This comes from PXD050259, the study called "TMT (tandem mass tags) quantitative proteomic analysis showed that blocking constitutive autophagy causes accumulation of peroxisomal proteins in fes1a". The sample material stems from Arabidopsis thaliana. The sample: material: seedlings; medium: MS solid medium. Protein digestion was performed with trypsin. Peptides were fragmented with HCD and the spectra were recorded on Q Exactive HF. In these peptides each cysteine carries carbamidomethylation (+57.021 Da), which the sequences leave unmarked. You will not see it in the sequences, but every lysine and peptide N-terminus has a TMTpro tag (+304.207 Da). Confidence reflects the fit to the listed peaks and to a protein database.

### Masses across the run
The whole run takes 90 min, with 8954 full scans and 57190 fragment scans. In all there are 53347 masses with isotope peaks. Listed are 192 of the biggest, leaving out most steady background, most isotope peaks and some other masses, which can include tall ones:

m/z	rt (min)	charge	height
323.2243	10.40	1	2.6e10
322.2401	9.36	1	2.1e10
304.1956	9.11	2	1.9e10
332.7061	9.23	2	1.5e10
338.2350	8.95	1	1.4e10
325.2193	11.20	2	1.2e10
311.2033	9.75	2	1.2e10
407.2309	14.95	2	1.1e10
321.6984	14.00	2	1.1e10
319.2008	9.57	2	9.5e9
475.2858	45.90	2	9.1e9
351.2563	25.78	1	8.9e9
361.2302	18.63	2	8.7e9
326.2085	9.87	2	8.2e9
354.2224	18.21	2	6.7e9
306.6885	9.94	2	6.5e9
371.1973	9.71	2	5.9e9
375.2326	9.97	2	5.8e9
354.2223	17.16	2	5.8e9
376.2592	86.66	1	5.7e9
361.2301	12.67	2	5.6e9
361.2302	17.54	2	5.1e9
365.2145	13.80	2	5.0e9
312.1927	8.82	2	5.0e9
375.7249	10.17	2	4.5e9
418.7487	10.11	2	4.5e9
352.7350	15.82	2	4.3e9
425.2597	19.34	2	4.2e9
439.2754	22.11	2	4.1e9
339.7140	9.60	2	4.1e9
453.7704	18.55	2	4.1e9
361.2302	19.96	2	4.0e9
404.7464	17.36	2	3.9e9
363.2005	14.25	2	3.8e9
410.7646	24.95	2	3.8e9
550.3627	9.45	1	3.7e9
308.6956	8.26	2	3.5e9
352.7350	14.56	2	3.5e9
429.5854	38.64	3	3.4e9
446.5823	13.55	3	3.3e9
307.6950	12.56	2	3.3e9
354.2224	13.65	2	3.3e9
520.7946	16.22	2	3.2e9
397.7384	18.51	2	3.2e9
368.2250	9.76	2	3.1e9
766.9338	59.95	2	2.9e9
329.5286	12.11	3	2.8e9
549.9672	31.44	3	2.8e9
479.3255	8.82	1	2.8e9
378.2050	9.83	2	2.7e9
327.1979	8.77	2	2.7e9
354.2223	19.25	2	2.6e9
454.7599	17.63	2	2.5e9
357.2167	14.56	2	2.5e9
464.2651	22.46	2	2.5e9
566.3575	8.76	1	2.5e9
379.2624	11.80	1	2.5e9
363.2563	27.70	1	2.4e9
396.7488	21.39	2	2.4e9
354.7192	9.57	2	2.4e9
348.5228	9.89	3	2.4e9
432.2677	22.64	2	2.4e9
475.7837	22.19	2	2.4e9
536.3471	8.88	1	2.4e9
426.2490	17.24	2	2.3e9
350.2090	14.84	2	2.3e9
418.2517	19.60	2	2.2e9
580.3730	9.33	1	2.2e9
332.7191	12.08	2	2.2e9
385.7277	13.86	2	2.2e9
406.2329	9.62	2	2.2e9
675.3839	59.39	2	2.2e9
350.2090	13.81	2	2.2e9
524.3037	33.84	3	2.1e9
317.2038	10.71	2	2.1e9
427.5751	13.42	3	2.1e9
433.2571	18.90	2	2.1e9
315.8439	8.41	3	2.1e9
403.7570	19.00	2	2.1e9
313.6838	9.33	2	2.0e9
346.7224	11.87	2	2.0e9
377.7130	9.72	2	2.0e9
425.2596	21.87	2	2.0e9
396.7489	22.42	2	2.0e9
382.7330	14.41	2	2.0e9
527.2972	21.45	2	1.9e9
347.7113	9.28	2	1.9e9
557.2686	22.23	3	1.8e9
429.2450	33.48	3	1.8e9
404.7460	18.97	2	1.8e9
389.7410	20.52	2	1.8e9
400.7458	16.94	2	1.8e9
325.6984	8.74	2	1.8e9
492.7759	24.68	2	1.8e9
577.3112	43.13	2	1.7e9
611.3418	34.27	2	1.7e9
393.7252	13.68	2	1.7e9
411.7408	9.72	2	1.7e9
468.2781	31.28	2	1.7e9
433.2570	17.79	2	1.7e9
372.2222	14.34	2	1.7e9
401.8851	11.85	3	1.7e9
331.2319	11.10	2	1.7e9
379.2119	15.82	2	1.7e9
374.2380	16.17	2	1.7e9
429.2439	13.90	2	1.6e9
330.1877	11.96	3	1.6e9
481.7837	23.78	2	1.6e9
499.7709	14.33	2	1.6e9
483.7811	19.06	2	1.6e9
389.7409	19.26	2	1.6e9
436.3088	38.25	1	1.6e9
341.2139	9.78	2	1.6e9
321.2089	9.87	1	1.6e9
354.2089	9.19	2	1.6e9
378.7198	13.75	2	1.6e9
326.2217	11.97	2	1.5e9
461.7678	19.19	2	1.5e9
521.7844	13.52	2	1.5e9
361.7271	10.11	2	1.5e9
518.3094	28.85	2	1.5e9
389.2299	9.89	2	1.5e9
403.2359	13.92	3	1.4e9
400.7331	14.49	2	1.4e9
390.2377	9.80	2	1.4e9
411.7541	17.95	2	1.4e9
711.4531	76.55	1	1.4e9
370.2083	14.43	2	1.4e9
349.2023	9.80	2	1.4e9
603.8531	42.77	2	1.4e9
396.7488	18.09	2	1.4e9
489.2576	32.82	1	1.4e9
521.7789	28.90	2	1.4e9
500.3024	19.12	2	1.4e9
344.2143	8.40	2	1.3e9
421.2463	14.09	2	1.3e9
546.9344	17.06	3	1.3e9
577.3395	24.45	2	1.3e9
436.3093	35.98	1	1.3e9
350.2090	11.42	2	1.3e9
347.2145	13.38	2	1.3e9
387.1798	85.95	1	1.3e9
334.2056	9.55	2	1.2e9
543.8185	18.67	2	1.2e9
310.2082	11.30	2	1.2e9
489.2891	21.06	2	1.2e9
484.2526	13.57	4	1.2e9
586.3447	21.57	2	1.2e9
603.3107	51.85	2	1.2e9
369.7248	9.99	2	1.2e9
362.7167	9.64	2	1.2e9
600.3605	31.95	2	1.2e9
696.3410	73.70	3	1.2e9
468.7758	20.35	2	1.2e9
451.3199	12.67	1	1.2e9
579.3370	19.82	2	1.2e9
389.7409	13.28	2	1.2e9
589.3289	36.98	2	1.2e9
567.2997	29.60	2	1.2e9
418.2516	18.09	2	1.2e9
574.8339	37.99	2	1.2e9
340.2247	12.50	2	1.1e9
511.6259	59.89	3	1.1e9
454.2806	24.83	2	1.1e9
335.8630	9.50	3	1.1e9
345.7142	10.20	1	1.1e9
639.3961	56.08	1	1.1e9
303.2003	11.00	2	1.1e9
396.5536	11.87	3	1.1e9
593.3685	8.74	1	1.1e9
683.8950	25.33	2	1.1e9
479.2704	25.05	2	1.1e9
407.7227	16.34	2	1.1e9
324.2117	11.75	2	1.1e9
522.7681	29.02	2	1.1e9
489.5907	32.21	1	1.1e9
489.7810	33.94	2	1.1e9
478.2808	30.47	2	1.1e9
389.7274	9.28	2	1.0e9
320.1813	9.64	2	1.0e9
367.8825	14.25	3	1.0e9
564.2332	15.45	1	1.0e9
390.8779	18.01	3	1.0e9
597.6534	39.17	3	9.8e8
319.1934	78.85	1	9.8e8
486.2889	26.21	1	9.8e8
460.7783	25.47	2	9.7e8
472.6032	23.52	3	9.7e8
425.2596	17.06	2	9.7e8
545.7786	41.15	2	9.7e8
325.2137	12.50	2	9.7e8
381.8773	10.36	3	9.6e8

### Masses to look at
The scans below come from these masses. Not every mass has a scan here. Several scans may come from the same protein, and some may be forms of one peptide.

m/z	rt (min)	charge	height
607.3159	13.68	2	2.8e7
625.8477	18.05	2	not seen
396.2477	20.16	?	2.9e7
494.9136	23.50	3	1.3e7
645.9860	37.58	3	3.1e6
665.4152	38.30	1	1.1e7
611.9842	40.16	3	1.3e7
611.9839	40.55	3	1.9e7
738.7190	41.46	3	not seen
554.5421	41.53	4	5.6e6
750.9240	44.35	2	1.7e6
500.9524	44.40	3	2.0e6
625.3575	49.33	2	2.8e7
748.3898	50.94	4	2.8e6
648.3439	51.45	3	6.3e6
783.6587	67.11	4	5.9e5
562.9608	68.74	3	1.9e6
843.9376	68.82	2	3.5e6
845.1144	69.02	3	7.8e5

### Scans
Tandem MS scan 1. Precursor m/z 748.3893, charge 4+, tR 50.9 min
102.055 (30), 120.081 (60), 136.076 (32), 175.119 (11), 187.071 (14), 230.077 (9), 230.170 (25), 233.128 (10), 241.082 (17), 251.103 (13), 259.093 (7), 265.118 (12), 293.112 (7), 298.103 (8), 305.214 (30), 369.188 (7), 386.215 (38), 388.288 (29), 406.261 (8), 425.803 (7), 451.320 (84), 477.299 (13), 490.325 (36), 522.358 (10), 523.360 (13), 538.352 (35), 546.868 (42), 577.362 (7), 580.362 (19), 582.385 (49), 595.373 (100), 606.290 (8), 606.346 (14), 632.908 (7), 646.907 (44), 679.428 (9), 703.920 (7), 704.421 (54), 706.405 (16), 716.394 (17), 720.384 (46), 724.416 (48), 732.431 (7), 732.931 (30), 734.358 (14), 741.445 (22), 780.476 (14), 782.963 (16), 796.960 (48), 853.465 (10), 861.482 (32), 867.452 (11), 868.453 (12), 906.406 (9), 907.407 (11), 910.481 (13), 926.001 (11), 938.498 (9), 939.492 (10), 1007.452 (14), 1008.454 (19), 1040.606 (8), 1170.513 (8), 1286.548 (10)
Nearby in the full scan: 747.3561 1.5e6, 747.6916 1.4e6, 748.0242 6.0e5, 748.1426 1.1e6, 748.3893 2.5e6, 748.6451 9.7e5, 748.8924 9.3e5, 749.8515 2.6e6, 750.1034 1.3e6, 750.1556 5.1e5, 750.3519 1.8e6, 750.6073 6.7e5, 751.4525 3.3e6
Putative IDs: {"KLEIAEDGQEENDGEEGSK picked at isotope +1": "fair", "KLEIAEDGQEEN[Deamidated]DGEEGSK": "speculative"}
Protein: Methionine aminopeptidase 2B (MAP2B, Q56Y85)
Explained peaks for the leading candidate: imm(E) = 102.06, int. GE = 187.07, int. ND = 230.08, int. EE-H2O = 241.08, int. EE = 259.09, intact tag = 305.21, b2++ = 425.80, y1 = 451.32, b3++ = 490.33, y2 = 538.35, b4++ = 546.87, y3-H2O = 577.36, b5++ = 582.39, y3 = 595.37, b6++ = 646.91, b7++ = 704.42, y4-H2O = 706.41, y4 = 724.42, b8++ = 732.93, b9++ = 796.96, y5 = 853.47, b10++ = 861.48, y6 = 910.48, b11++ = 926.00

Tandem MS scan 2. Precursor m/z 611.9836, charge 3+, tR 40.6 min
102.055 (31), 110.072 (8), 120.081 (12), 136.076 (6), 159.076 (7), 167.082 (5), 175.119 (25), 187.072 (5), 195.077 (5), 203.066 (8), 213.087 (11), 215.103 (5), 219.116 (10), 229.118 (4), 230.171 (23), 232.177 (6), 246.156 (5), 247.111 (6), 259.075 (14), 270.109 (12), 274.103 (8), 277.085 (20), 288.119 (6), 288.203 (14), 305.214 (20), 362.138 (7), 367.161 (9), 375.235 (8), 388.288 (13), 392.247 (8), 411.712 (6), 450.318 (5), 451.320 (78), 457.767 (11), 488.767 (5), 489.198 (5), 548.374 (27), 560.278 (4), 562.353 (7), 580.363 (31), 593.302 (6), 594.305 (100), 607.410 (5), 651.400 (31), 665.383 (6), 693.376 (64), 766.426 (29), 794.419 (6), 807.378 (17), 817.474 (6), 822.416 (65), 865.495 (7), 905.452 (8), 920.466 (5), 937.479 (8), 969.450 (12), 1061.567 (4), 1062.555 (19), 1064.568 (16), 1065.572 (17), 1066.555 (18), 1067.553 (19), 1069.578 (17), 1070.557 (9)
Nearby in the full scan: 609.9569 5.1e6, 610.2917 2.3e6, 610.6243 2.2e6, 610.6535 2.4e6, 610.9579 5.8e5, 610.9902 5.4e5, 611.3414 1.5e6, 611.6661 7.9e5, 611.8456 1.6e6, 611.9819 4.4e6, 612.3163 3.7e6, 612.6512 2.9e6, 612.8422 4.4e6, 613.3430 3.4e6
Putative IDs: {"SSDVEM[Oxidation]VDAEK": "firm"}
Protein: Nucleolin 1 (NUCL1, Q9FVQ1)
Explained peaks: imm(E) = 102.06, int. DA-CO = 159.08, int. DA = 187.07, int. SD = 203.07, int. DV = 215.10, int. M[Oxidation]V-CO = 219.12, int. VE = 229.12, int. M[Oxidation]V = 247.11, int. EM[Oxidation]-H2O = 259.08, int. EM[Oxidation] = 277.09, intact tag = 305.21, int. M[Oxidation]VD = 362.14, b1 = 392.25, y1 = 451.32, y2-H2O = 562.35, y2 = 580.36, b3 = 594.31, y3 = 651.40, a4 = 665.38, b4 = 693.38, y4 = 766.43, a5 = 794.42, b5 = 822.42, y5 = 865.50, b6-CH4SO = 905.45, b6 = 969.45

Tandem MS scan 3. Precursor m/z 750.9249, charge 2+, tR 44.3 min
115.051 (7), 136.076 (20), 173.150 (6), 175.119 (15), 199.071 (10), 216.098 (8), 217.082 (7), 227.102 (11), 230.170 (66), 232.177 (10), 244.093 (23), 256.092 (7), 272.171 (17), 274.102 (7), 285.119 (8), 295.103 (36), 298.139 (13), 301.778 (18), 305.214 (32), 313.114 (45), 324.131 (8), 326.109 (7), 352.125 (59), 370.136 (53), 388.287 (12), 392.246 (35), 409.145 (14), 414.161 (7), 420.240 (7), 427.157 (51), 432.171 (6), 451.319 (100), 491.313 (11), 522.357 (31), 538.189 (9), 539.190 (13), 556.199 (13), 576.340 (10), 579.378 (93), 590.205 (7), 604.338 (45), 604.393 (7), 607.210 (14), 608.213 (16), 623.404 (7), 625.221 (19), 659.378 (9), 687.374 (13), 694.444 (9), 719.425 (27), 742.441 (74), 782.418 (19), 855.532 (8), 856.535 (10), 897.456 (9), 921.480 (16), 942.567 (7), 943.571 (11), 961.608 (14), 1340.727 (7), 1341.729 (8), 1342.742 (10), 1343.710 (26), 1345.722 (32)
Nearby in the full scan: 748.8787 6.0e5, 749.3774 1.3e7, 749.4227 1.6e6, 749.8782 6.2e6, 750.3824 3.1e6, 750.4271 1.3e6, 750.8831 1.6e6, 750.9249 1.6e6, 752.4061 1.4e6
Putative IDs: {"SVLDSDEK": "firm"}
Protein: hypothetical protein (At5g07900, A0A178URH7)
Explained peaks: intact tag = 305.21, b1 = 392.25, y1 = 451.32, b2 = 491.31, b3 = 604.39, b4 = 719.43, y4 = 782.42, y5 = 897.46, b6 = 921.48

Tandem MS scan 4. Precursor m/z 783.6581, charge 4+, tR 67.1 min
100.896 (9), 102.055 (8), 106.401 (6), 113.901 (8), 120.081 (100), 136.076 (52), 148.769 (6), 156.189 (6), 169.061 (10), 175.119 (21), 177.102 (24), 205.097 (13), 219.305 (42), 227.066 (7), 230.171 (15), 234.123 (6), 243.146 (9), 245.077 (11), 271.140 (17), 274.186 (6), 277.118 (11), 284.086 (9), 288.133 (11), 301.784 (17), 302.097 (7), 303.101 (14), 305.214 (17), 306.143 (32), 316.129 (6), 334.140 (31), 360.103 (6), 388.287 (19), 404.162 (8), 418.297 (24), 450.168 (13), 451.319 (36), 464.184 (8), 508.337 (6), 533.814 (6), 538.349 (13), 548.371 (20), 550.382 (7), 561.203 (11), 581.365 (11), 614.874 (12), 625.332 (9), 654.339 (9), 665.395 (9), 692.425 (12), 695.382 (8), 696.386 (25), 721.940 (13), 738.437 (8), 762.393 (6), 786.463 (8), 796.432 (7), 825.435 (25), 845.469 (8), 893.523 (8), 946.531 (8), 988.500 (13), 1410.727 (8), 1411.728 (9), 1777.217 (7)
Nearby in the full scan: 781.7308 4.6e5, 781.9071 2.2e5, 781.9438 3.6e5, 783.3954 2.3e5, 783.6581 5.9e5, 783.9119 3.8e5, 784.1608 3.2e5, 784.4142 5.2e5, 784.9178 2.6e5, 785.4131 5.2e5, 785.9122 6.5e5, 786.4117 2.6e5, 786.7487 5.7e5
Putative IDs: {"IYDEYNDEDVELTKEESK": "firm"}
Protein: Ribosome biogenesis protein BOP1 homolog (BOP1, F4IH25)
Explained peaks: imm(E) = 102.06, imm(Y) = 136.08, intact tag = 305.21, int. DED = 360.10, b1 = 418.30, y1 = 451.32, y2 = 538.35, b2 = 581.37, y5++ = 614.87, y6++ = 665.40, b3 = 696.39, y7++ = 721.94, y8++ = 786.46, y4 = 796.43, b4 = 825.44, y10++ = 893.52, b5 = 988.50

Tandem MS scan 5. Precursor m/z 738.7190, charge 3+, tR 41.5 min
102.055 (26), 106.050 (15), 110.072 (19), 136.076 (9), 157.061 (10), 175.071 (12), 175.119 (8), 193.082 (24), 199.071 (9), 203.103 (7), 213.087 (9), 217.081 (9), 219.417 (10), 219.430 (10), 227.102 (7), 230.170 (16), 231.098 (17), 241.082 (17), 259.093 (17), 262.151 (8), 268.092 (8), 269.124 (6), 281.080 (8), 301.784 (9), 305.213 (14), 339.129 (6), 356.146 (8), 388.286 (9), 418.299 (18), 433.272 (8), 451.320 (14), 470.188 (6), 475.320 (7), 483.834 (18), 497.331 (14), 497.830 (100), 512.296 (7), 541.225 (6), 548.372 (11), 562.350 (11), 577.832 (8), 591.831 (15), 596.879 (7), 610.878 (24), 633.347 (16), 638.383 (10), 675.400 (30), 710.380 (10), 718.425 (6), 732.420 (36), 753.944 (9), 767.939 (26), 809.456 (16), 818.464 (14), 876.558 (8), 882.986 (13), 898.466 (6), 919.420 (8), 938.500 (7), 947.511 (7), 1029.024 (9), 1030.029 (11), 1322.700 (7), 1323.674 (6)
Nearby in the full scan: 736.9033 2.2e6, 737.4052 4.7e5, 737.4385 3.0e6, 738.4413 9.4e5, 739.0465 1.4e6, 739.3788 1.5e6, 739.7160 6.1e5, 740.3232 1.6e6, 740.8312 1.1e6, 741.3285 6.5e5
Putative IDs: {"DRLENIHIAESGPSESR": "good"}
Protein: Uncharacterized protein F15D2.27 (F15D2.27, Q9C7R5)
Explained peaks: imm(E) = 102.06, imm(H) = 110.07, y1 = 175.12, y2 = 262.15, intact tag = 305.21, b7++ = 591.83, b4 = 818.46, y9 = 919.42

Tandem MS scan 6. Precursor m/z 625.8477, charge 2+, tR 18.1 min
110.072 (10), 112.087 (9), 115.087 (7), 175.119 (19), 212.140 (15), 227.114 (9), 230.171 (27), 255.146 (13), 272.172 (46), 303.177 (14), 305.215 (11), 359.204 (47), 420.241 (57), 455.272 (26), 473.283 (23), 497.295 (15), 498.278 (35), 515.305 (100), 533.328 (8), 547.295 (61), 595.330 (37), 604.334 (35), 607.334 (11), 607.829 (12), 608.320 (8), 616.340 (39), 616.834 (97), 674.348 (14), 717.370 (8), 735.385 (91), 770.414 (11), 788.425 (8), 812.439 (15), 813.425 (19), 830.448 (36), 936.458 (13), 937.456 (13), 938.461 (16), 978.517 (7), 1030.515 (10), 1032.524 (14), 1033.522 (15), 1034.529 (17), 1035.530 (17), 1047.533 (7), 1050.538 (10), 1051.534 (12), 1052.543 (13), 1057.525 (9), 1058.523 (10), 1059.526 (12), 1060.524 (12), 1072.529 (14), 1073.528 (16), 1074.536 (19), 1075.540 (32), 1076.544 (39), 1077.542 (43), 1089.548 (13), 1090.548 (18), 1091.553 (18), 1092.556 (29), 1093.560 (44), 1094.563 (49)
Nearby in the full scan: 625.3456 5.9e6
Putative IDs: {"DISDSRPR picked at isotope +1": "good"}
Protein: Uncharacterized protein F15D2.27 (F15D2.27, Q9C7R5)
Explained peaks: imm(R-NH3) = 112.09, y1 = 175.12, y2-NH3 = 255.15, y2 = 272.17, intact tag = 305.22, b1 = 420.24, y4-H2O = 497.30, y4-NH3 = 498.28, y4 = 515.31, b2 = 533.33, parent-H2O++ = 616.34, parent-NH3++ = 616.83, y6 = 717.37, b4 = 735.39, y7-H2O = 812.44, y7-NH3 = 813.43, y7 = 830.45, b6 = 978.52

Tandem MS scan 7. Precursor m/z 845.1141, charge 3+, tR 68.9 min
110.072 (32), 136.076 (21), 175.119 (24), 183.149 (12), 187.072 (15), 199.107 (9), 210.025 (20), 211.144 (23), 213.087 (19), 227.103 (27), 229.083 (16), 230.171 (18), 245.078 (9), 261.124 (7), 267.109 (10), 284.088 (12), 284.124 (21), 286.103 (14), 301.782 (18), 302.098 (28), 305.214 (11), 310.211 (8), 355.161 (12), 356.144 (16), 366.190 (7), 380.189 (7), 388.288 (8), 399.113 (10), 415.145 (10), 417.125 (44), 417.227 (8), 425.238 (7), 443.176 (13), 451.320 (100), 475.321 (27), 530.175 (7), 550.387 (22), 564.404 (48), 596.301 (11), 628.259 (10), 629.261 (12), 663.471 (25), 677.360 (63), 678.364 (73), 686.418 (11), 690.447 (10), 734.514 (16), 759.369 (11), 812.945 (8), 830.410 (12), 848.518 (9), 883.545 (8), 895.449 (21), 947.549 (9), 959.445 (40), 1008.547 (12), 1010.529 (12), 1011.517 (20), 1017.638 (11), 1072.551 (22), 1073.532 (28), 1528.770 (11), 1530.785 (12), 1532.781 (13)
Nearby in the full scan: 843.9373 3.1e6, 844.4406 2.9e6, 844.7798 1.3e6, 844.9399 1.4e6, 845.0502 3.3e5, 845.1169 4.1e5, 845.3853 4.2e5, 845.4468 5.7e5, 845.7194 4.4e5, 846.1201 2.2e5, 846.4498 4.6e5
Putative IDs: {"SM[Oxidation]GYAELPEESPDAAVLK picked at isotope +2": "firm"}
Protein: Multifunctional methyltransferase subunit TRM112 homolog A (TRM112A, Q8LFJ5)
Explained peaks: imm(Y) = 136.08, int. PDA = 284.12, intact tag = 305.21, int. PDAA = 355.16, int. PEE = 356.14, int. PEES = 443.18, y1 = 451.32, y2 = 564.40, b3 = 596.30, y3 = 663.47, y4 = 734.51, b4 = 759.37, b5 = 830.41, b6-CH4SO = 895.45, b6 = 959.45, y7 = 1017.64, b7 = 1072.55

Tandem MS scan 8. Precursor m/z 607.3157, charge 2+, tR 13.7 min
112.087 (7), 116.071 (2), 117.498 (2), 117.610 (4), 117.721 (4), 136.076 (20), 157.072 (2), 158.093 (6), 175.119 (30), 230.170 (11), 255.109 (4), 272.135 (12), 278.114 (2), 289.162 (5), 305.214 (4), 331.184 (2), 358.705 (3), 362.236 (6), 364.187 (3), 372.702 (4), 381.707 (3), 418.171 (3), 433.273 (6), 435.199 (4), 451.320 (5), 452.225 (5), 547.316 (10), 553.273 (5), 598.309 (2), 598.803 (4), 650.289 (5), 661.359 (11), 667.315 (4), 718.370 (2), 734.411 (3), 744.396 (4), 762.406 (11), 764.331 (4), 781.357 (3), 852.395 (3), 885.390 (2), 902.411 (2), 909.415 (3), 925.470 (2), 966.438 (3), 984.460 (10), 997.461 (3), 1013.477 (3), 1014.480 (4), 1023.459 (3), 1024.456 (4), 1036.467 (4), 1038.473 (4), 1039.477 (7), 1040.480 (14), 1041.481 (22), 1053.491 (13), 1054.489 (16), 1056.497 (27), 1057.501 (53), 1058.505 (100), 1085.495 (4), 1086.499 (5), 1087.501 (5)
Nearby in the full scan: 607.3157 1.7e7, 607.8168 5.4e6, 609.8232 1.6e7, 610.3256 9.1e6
Putative IDs: {"GANNTYNR": "firm"}
Protein: Uncharacterized protein F15D2.27 (F15D2.27, Q9C7R5)
Explained peaks: imm(R-NH3) = 112.09, imm(Y) = 136.08, y1-NH3 = 158.09, y1 = 175.12, y2-NH3 = 272.14, y2 = 289.16, intact tag = 305.21, b1 = 362.24, b2 = 433.27, y3-NH3 = 435.20, y3 = 452.23, b3 = 547.32, y4 = 553.27, parent-H2O++ = 598.31, parent-NH3++ = 598.80, y5-NH3 = 650.29, b4 = 661.36, y5 = 667.32, a5 = 734.41, b5-H2O = 744.40, b5 = 762.41, y6-NH3 = 764.33, y6 = 781.36, y7 = 852.40, b6 = 925.47

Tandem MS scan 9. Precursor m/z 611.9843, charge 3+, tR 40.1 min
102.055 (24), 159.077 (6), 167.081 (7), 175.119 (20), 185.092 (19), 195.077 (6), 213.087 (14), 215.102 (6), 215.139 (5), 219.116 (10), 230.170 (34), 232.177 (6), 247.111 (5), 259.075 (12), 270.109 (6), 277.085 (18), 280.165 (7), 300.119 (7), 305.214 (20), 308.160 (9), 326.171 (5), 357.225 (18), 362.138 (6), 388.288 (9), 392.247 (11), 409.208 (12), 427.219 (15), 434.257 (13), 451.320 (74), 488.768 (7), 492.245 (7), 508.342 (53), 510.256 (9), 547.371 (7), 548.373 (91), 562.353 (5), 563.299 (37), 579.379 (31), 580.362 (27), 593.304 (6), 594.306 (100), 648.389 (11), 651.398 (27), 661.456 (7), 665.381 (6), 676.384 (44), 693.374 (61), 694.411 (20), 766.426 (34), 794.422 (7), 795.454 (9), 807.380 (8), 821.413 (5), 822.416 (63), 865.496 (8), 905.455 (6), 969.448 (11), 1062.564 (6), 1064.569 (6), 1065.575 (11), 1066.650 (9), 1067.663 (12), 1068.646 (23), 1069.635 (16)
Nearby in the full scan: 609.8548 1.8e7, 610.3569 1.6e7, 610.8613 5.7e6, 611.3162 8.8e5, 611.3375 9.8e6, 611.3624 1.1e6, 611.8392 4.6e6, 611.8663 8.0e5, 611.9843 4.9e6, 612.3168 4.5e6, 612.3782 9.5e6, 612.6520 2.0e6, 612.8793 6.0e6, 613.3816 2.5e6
Same precursor as scan 2. The peaks in common include that scan's b4, b5, b6, y1, y2, y3, y4 and y5.
Putative IDs: {"SSDVEM[Oxidation]VDAEK": "firm"}
Protein: Nucleolin 1 (NUCL1, Q9FVQ1)
Explained peaks: imm(E) = 102.06, intact tag = 305.21, int. M[Oxidation]VD = 362.14, b1 = 392.25, y1 = 451.32, y2-H2O = 562.35, y2 = 580.36, b3 = 594.31, y3 = 651.40, a4 = 665.38, b4 = 693.37, y4 = 766.43, a5 = 794.42, b5 = 822.42, y5 = 865.50, b6-CH4SO = 905.46, b6 = 969.45

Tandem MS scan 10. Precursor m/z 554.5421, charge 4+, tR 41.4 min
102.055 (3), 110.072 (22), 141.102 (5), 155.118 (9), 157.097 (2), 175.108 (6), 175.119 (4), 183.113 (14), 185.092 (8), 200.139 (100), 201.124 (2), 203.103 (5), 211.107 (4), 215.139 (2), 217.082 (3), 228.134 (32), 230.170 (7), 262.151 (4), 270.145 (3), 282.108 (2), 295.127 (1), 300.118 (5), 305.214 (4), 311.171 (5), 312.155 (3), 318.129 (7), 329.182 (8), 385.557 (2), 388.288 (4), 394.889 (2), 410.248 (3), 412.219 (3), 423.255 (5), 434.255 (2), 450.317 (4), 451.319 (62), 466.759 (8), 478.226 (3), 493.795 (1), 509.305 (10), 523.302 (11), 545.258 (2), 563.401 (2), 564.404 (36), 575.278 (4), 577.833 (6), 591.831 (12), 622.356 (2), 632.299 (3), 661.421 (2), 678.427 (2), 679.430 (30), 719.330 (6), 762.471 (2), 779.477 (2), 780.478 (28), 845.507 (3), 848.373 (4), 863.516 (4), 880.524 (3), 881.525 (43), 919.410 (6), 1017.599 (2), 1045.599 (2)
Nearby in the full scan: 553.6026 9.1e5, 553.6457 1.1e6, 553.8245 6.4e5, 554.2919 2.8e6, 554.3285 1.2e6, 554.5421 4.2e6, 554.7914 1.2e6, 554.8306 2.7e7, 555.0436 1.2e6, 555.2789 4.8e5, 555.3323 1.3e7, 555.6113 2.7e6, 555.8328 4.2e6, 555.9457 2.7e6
Putative IDs: {"DRLENIHIAESGPSESR picked at isotope +1": "firm"}
Protein: Uncharacterized protein F15D2.27 (F15D2.27, Q9C7R5)
Explained peaks: imm(E) = 102.06, imm(H) = 110.07, y1 = 175.12, y2 = 262.15, intact tag = 305.21, b7+++ = 394.89, b5++ = 466.76, y4 = 478.23, b6++ = 523.30, y5 = 575.28, b7++ = 591.83, y6 = 632.30, y7 = 719.33, y8 = 848.37, y9 = 919.41, a6 = 1017.60, b6 = 1045.60

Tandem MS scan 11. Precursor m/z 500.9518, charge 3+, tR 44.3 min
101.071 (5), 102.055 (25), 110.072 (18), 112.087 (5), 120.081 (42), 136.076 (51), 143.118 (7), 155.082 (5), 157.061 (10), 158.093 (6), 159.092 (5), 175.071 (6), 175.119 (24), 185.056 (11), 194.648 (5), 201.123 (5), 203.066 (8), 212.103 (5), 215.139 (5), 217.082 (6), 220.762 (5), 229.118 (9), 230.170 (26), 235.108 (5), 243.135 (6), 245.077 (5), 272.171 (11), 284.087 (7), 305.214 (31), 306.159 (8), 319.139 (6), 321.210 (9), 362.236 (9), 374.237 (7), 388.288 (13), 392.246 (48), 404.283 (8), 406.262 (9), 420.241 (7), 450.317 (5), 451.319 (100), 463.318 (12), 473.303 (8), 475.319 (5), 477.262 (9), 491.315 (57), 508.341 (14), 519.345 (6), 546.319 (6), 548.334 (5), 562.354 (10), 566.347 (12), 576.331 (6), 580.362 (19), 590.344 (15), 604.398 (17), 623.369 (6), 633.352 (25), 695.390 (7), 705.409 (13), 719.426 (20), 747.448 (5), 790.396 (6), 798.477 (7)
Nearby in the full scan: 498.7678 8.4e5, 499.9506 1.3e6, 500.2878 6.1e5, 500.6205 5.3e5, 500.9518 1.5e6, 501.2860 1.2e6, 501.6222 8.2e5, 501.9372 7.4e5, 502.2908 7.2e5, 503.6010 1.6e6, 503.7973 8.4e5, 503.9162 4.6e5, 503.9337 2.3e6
The same neutral mass as scan 3, in a different charge state and at about the same time. Recurring here: scan 3's b1, b2, b3, b4 and y1.
Putative IDs: {"SVLDSDEK": "firm"}
Protein: hypothetical protein (At5g07900, A0A178URH7)
Explained peaks: imm(E) = 102.06, intact tag = 305.21, b1 = 392.25, y1 = 451.32, a2 = 463.32, b2-H2O = 473.30, b2 = 491.32, y2-H2O = 562.35, y2 = 580.36, b3 = 604.40, y3 = 695.39, b4 = 719.43

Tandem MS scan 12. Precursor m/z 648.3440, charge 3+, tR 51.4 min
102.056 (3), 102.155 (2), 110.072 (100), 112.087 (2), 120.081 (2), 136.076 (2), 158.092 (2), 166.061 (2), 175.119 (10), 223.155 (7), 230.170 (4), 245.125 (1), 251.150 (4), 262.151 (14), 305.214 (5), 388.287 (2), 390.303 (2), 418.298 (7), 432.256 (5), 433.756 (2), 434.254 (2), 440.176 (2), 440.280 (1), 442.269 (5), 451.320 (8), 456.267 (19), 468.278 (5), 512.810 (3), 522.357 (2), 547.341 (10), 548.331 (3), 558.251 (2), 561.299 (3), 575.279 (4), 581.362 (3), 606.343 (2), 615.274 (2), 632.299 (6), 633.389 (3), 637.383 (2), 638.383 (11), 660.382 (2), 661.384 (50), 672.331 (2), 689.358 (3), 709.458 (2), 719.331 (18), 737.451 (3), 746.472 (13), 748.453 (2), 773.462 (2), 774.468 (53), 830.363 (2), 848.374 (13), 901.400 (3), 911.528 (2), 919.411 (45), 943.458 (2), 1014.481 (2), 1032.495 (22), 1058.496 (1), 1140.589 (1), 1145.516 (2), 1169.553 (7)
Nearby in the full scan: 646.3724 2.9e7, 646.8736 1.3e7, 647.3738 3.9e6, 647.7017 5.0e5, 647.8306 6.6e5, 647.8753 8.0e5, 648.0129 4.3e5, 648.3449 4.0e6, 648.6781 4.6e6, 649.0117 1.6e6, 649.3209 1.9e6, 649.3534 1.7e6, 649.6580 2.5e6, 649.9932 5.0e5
Against scan 5, the neutral mass is about 271.12 Da lighter. Recurring here: that scan's y1, y2 and y9. Moved by the same mass, divided by the ion's charge: scan 5's b4 to 547.34 (b2 here), b7++ to 456.27 (b5++ here).
Putative IDs: {"LENIHIAESGPSESR": "firm"}
Protein: Uncharacterized protein F15D2.27 (F15D2.27, Q9C7R5)
Explained peaks: imm(E) = 102.06, imm(H) = 110.07, imm(R-NH3) = 112.09, y1-NH3 = 158.09, y1 = 175.12, int. IH-CO = 223.16, y2-NH3 = 245.13, int. IH = 251.15, y2 = 262.15, intact tag = 305.21, a1 = 390.30, b1 = 418.30, b5++ = 456.27, b6++ = 512.81, b2 = 547.34, b7++ = 548.33, y5-NH3 = 558.25, y5 = 575.28, y6-NH3 = 615.27, y6 = 632.30, a3 = 633.39, b3 = 661.38, y7 = 719.33, a4 = 746.47, b4 = 774.47, y8-H2O = 830.36, y8 = 848.37, y9-H2O = 901.40, b5 = 911.53, y9 = 919.41, y10-H2O = 1014.48, y10 = 1032.50, y11 = 1169.55

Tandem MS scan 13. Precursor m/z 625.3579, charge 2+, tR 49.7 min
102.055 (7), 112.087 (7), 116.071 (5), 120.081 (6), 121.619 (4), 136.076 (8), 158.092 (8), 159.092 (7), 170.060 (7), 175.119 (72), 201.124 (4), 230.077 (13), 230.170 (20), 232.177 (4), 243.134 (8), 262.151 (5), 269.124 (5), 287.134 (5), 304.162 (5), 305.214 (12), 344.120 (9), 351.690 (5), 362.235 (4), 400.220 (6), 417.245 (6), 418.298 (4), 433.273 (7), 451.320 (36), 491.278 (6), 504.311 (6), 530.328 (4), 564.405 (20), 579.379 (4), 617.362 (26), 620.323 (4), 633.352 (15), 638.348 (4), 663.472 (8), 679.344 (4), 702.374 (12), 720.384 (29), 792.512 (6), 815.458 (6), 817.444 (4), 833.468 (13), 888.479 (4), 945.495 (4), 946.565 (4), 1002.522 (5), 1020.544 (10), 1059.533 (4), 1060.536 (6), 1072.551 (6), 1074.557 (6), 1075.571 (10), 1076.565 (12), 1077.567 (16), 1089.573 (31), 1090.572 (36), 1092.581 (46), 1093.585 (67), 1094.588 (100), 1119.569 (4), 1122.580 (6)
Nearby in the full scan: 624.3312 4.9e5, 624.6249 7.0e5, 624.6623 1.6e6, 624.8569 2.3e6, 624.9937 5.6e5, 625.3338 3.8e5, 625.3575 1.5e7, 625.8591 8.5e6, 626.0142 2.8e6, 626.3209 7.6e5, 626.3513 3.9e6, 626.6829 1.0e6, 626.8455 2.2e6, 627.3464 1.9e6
Putative IDs: {"GAAESILER": "firm"}
Protein: Calcium-transporting ATPase 2, endoplasmic reticulum-type (ECA2, O23087)
Explained peaks: imm(E) = 102.06, imm(R-NH3) = 112.09, y1-NH3 = 158.09, y1 = 175.12, y2-NH3 = 287.13, y2 = 304.16, intact tag = 305.21, b1 = 362.24, y3-NH3 = 400.22, y3 = 417.25, b2 = 433.27, b3 = 504.31, y4 = 530.33, y5 = 617.36, b4 = 633.35, b5-H2O = 702.37, b5 = 720.38, b6-H2O = 815.46, y7 = 817.44, b6 = 833.47, y8 = 888.48

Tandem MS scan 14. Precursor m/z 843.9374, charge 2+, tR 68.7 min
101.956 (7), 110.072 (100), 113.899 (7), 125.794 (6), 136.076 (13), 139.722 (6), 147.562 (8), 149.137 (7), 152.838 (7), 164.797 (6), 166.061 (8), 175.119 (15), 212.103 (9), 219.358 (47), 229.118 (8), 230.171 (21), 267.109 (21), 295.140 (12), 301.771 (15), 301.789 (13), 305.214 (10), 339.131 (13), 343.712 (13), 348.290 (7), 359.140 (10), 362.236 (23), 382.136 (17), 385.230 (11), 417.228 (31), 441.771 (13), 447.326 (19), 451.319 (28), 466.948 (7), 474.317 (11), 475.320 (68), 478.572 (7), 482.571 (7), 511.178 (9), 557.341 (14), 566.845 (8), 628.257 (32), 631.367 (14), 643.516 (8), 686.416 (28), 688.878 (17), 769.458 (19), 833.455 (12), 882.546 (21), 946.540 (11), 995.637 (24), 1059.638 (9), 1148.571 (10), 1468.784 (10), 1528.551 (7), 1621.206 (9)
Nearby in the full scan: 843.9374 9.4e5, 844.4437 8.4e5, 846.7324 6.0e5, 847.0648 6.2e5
Putative IDs: {"GIPNM[Oxidation]LLHEDEV": "firm"}
Protein: Multifunctional methyltransferase subunit TRM112 homolog A (TRM112A, Q8LFJ5) (or a close relative)
Explained peaks: imm(H) = 110.07, y2-H2O = 229.12, intact tag = 305.21, int. PNM[Oxidation] = 359.14, b1 = 362.24, int. HED = 382.14, a2 = 447.33, b2 = 475.32, int. HEDE = 511.18, y5 = 628.26, b4 = 686.42, b5-CH4SO = 769.46, b5 = 833.46, b6 = 946.54

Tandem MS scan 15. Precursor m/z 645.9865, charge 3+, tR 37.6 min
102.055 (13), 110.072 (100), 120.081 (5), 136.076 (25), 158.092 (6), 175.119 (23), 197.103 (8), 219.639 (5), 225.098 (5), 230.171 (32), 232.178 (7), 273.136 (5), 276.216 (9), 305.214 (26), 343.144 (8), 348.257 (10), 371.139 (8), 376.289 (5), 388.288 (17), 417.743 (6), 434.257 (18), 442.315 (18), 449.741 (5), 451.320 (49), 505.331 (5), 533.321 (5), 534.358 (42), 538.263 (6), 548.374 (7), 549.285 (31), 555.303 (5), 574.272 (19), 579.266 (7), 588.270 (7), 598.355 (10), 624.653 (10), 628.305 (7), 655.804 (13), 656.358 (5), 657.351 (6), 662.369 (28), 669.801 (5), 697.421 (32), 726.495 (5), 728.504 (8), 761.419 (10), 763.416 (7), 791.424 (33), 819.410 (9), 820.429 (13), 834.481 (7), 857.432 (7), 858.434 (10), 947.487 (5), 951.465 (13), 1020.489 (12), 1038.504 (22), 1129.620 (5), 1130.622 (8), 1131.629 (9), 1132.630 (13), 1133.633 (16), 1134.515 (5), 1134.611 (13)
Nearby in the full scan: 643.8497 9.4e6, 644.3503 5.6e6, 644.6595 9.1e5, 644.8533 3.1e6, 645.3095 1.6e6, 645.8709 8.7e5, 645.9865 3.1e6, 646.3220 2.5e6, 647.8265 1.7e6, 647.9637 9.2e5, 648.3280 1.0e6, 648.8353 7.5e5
Putative IDs: {"EDLECSHYM[Oxidation]K": "firm"}
Protein: Methionine aminopeptidase 2B (MAP2B, Q56Y85) (or a close relative)
Explained peaks: imm(E) = 102.06, imm(H) = 110.07, imm(Y) = 136.08, intact tag = 305.21, y4-CH4SO++ = 417.74, b1 = 434.26, y4++ = 449.74, y1 = 451.32, y2-CH4SO = 534.36, b2 = 549.29, b7-H2O++ = 579.27, b7++ = 588.27, y2 = 598.36, parent-CH4SO+++ = 624.65, b3 = 662.37, b8++ = 669.80, y3-CH4SO = 697.42, y3 = 761.42, y4-CH4SO = 834.48

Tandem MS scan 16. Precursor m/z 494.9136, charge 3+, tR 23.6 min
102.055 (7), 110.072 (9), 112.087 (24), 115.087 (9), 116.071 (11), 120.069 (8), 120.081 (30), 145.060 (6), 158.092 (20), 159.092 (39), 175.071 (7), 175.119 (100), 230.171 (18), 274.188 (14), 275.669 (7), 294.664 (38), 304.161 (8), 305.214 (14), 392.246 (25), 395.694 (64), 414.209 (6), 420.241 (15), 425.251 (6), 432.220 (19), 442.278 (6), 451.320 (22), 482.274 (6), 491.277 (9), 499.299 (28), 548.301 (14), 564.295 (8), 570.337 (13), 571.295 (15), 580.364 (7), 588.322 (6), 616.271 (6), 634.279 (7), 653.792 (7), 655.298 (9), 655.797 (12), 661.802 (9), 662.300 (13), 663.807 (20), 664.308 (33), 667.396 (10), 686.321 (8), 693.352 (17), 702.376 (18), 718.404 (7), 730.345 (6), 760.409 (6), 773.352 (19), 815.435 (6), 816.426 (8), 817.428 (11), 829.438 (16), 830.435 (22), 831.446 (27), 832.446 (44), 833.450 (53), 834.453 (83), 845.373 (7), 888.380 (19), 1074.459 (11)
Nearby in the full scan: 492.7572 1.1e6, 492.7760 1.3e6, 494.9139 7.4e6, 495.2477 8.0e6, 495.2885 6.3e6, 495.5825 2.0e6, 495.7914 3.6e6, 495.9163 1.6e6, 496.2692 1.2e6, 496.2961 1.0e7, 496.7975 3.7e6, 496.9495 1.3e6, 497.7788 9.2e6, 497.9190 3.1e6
Putative IDs: {"SWDSDRQER": "firm"}
Protein: Catalase-1 (CAT1, Q96528)
Explained peaks: imm(E) = 102.06, imm(R-NH3) = 112.09, y1-NH3 = 158.09, imm(W) = 159.09, y1 = 175.12, y4++ = 294.66, y2 = 304.16, intact tag = 305.21, b1 = 392.25, y6++ = 395.69, y3-H2O = 414.21, y3 = 432.22, y4-NH3 = 571.30, y4 = 588.32, y5-NH3 = 686.32, b3 = 693.35, y6-NH3 = 773.35, y7-NH3 = 888.38, y8-NH3 = 1074.46

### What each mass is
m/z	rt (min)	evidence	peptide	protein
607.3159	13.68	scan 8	GANNTYNR	F15D2.27
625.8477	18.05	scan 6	DISDSRPR picked at isotope +1	F15D2.27
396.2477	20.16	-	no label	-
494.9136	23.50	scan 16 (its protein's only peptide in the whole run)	SWDSDRQER	CAT1 (rests on one peptide)
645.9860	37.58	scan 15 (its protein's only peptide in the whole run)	EDLECSHYM[Oxidation]K	MAP2B (or a close relative) (rests on one peptide)
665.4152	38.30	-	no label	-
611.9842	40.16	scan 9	SSDVEM[Oxidation]VDAEK	NUCL1
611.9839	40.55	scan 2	SSDVEM[Oxidation]VDAEK	NUCL1
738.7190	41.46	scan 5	DRLENIHIAESGPSESR	F15D2.27
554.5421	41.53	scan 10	DRLENIHIAESGPSESR picked at isotope +1	F15D2.27
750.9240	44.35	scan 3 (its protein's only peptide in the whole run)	SVLDSDEK	hypothetical protein (A0A178URH7) (rests on one peptide)
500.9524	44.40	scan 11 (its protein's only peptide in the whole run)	SVLDSDEK	hypothetical protein (A0A178URH7) (rests on one peptide)
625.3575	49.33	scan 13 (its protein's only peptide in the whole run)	GAAESILER	ECA2 (rests on one peptide)
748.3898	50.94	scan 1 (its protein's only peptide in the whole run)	KLEIAEDGQEENDGEEGSK picked at isotope +1 (uncertain)	MAP2B (rests on one peptide)
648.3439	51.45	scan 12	LENIHIAESGPSESR	F15D2.27
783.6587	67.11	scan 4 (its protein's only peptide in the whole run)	IYDEYNDEDVELTKEESK	BOP1 (rests on one peptide)
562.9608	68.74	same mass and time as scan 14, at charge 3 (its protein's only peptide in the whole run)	GIPNM[Oxidation]LLHEDEV	TRM112A (or a close relative) (rests on one peptide)
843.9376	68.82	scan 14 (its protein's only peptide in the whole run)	GIPNM[Oxidation]LLHEDEV	TRM112A (or a close relative) (rests on one peptide)
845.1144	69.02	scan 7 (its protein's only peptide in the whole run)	SM[Oxidation]GYAELPEESPDAAVLK picked at isotope +2	TRM112A (rests on one peptide)

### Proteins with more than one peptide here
- Scans 1 and 15: 2 peptides of Methionine aminopeptidase 2B (MAP2B, Q56Y85). These scans cover residues 37-55 and 337-346 of its 439 residues. 1 of the peptides could also come from a close relative.
- Scans 5, 6, 8, 10 and 12: 4 peptides of Uncharacterized protein F15D2.27 (F15D2.27, Q9C7R5). These scans cover residues 106-121 and 304-320 of its 858 residues.
- Scans 7 and 14: 2 peptides of Multifunctional methyltransferase subunit TRM112 homolog A (TRM112A, Q8LFJ5). These scans cover residues 59-76 and 113-124 of its 124 residues. 1 of the peptides could also come from a close relative.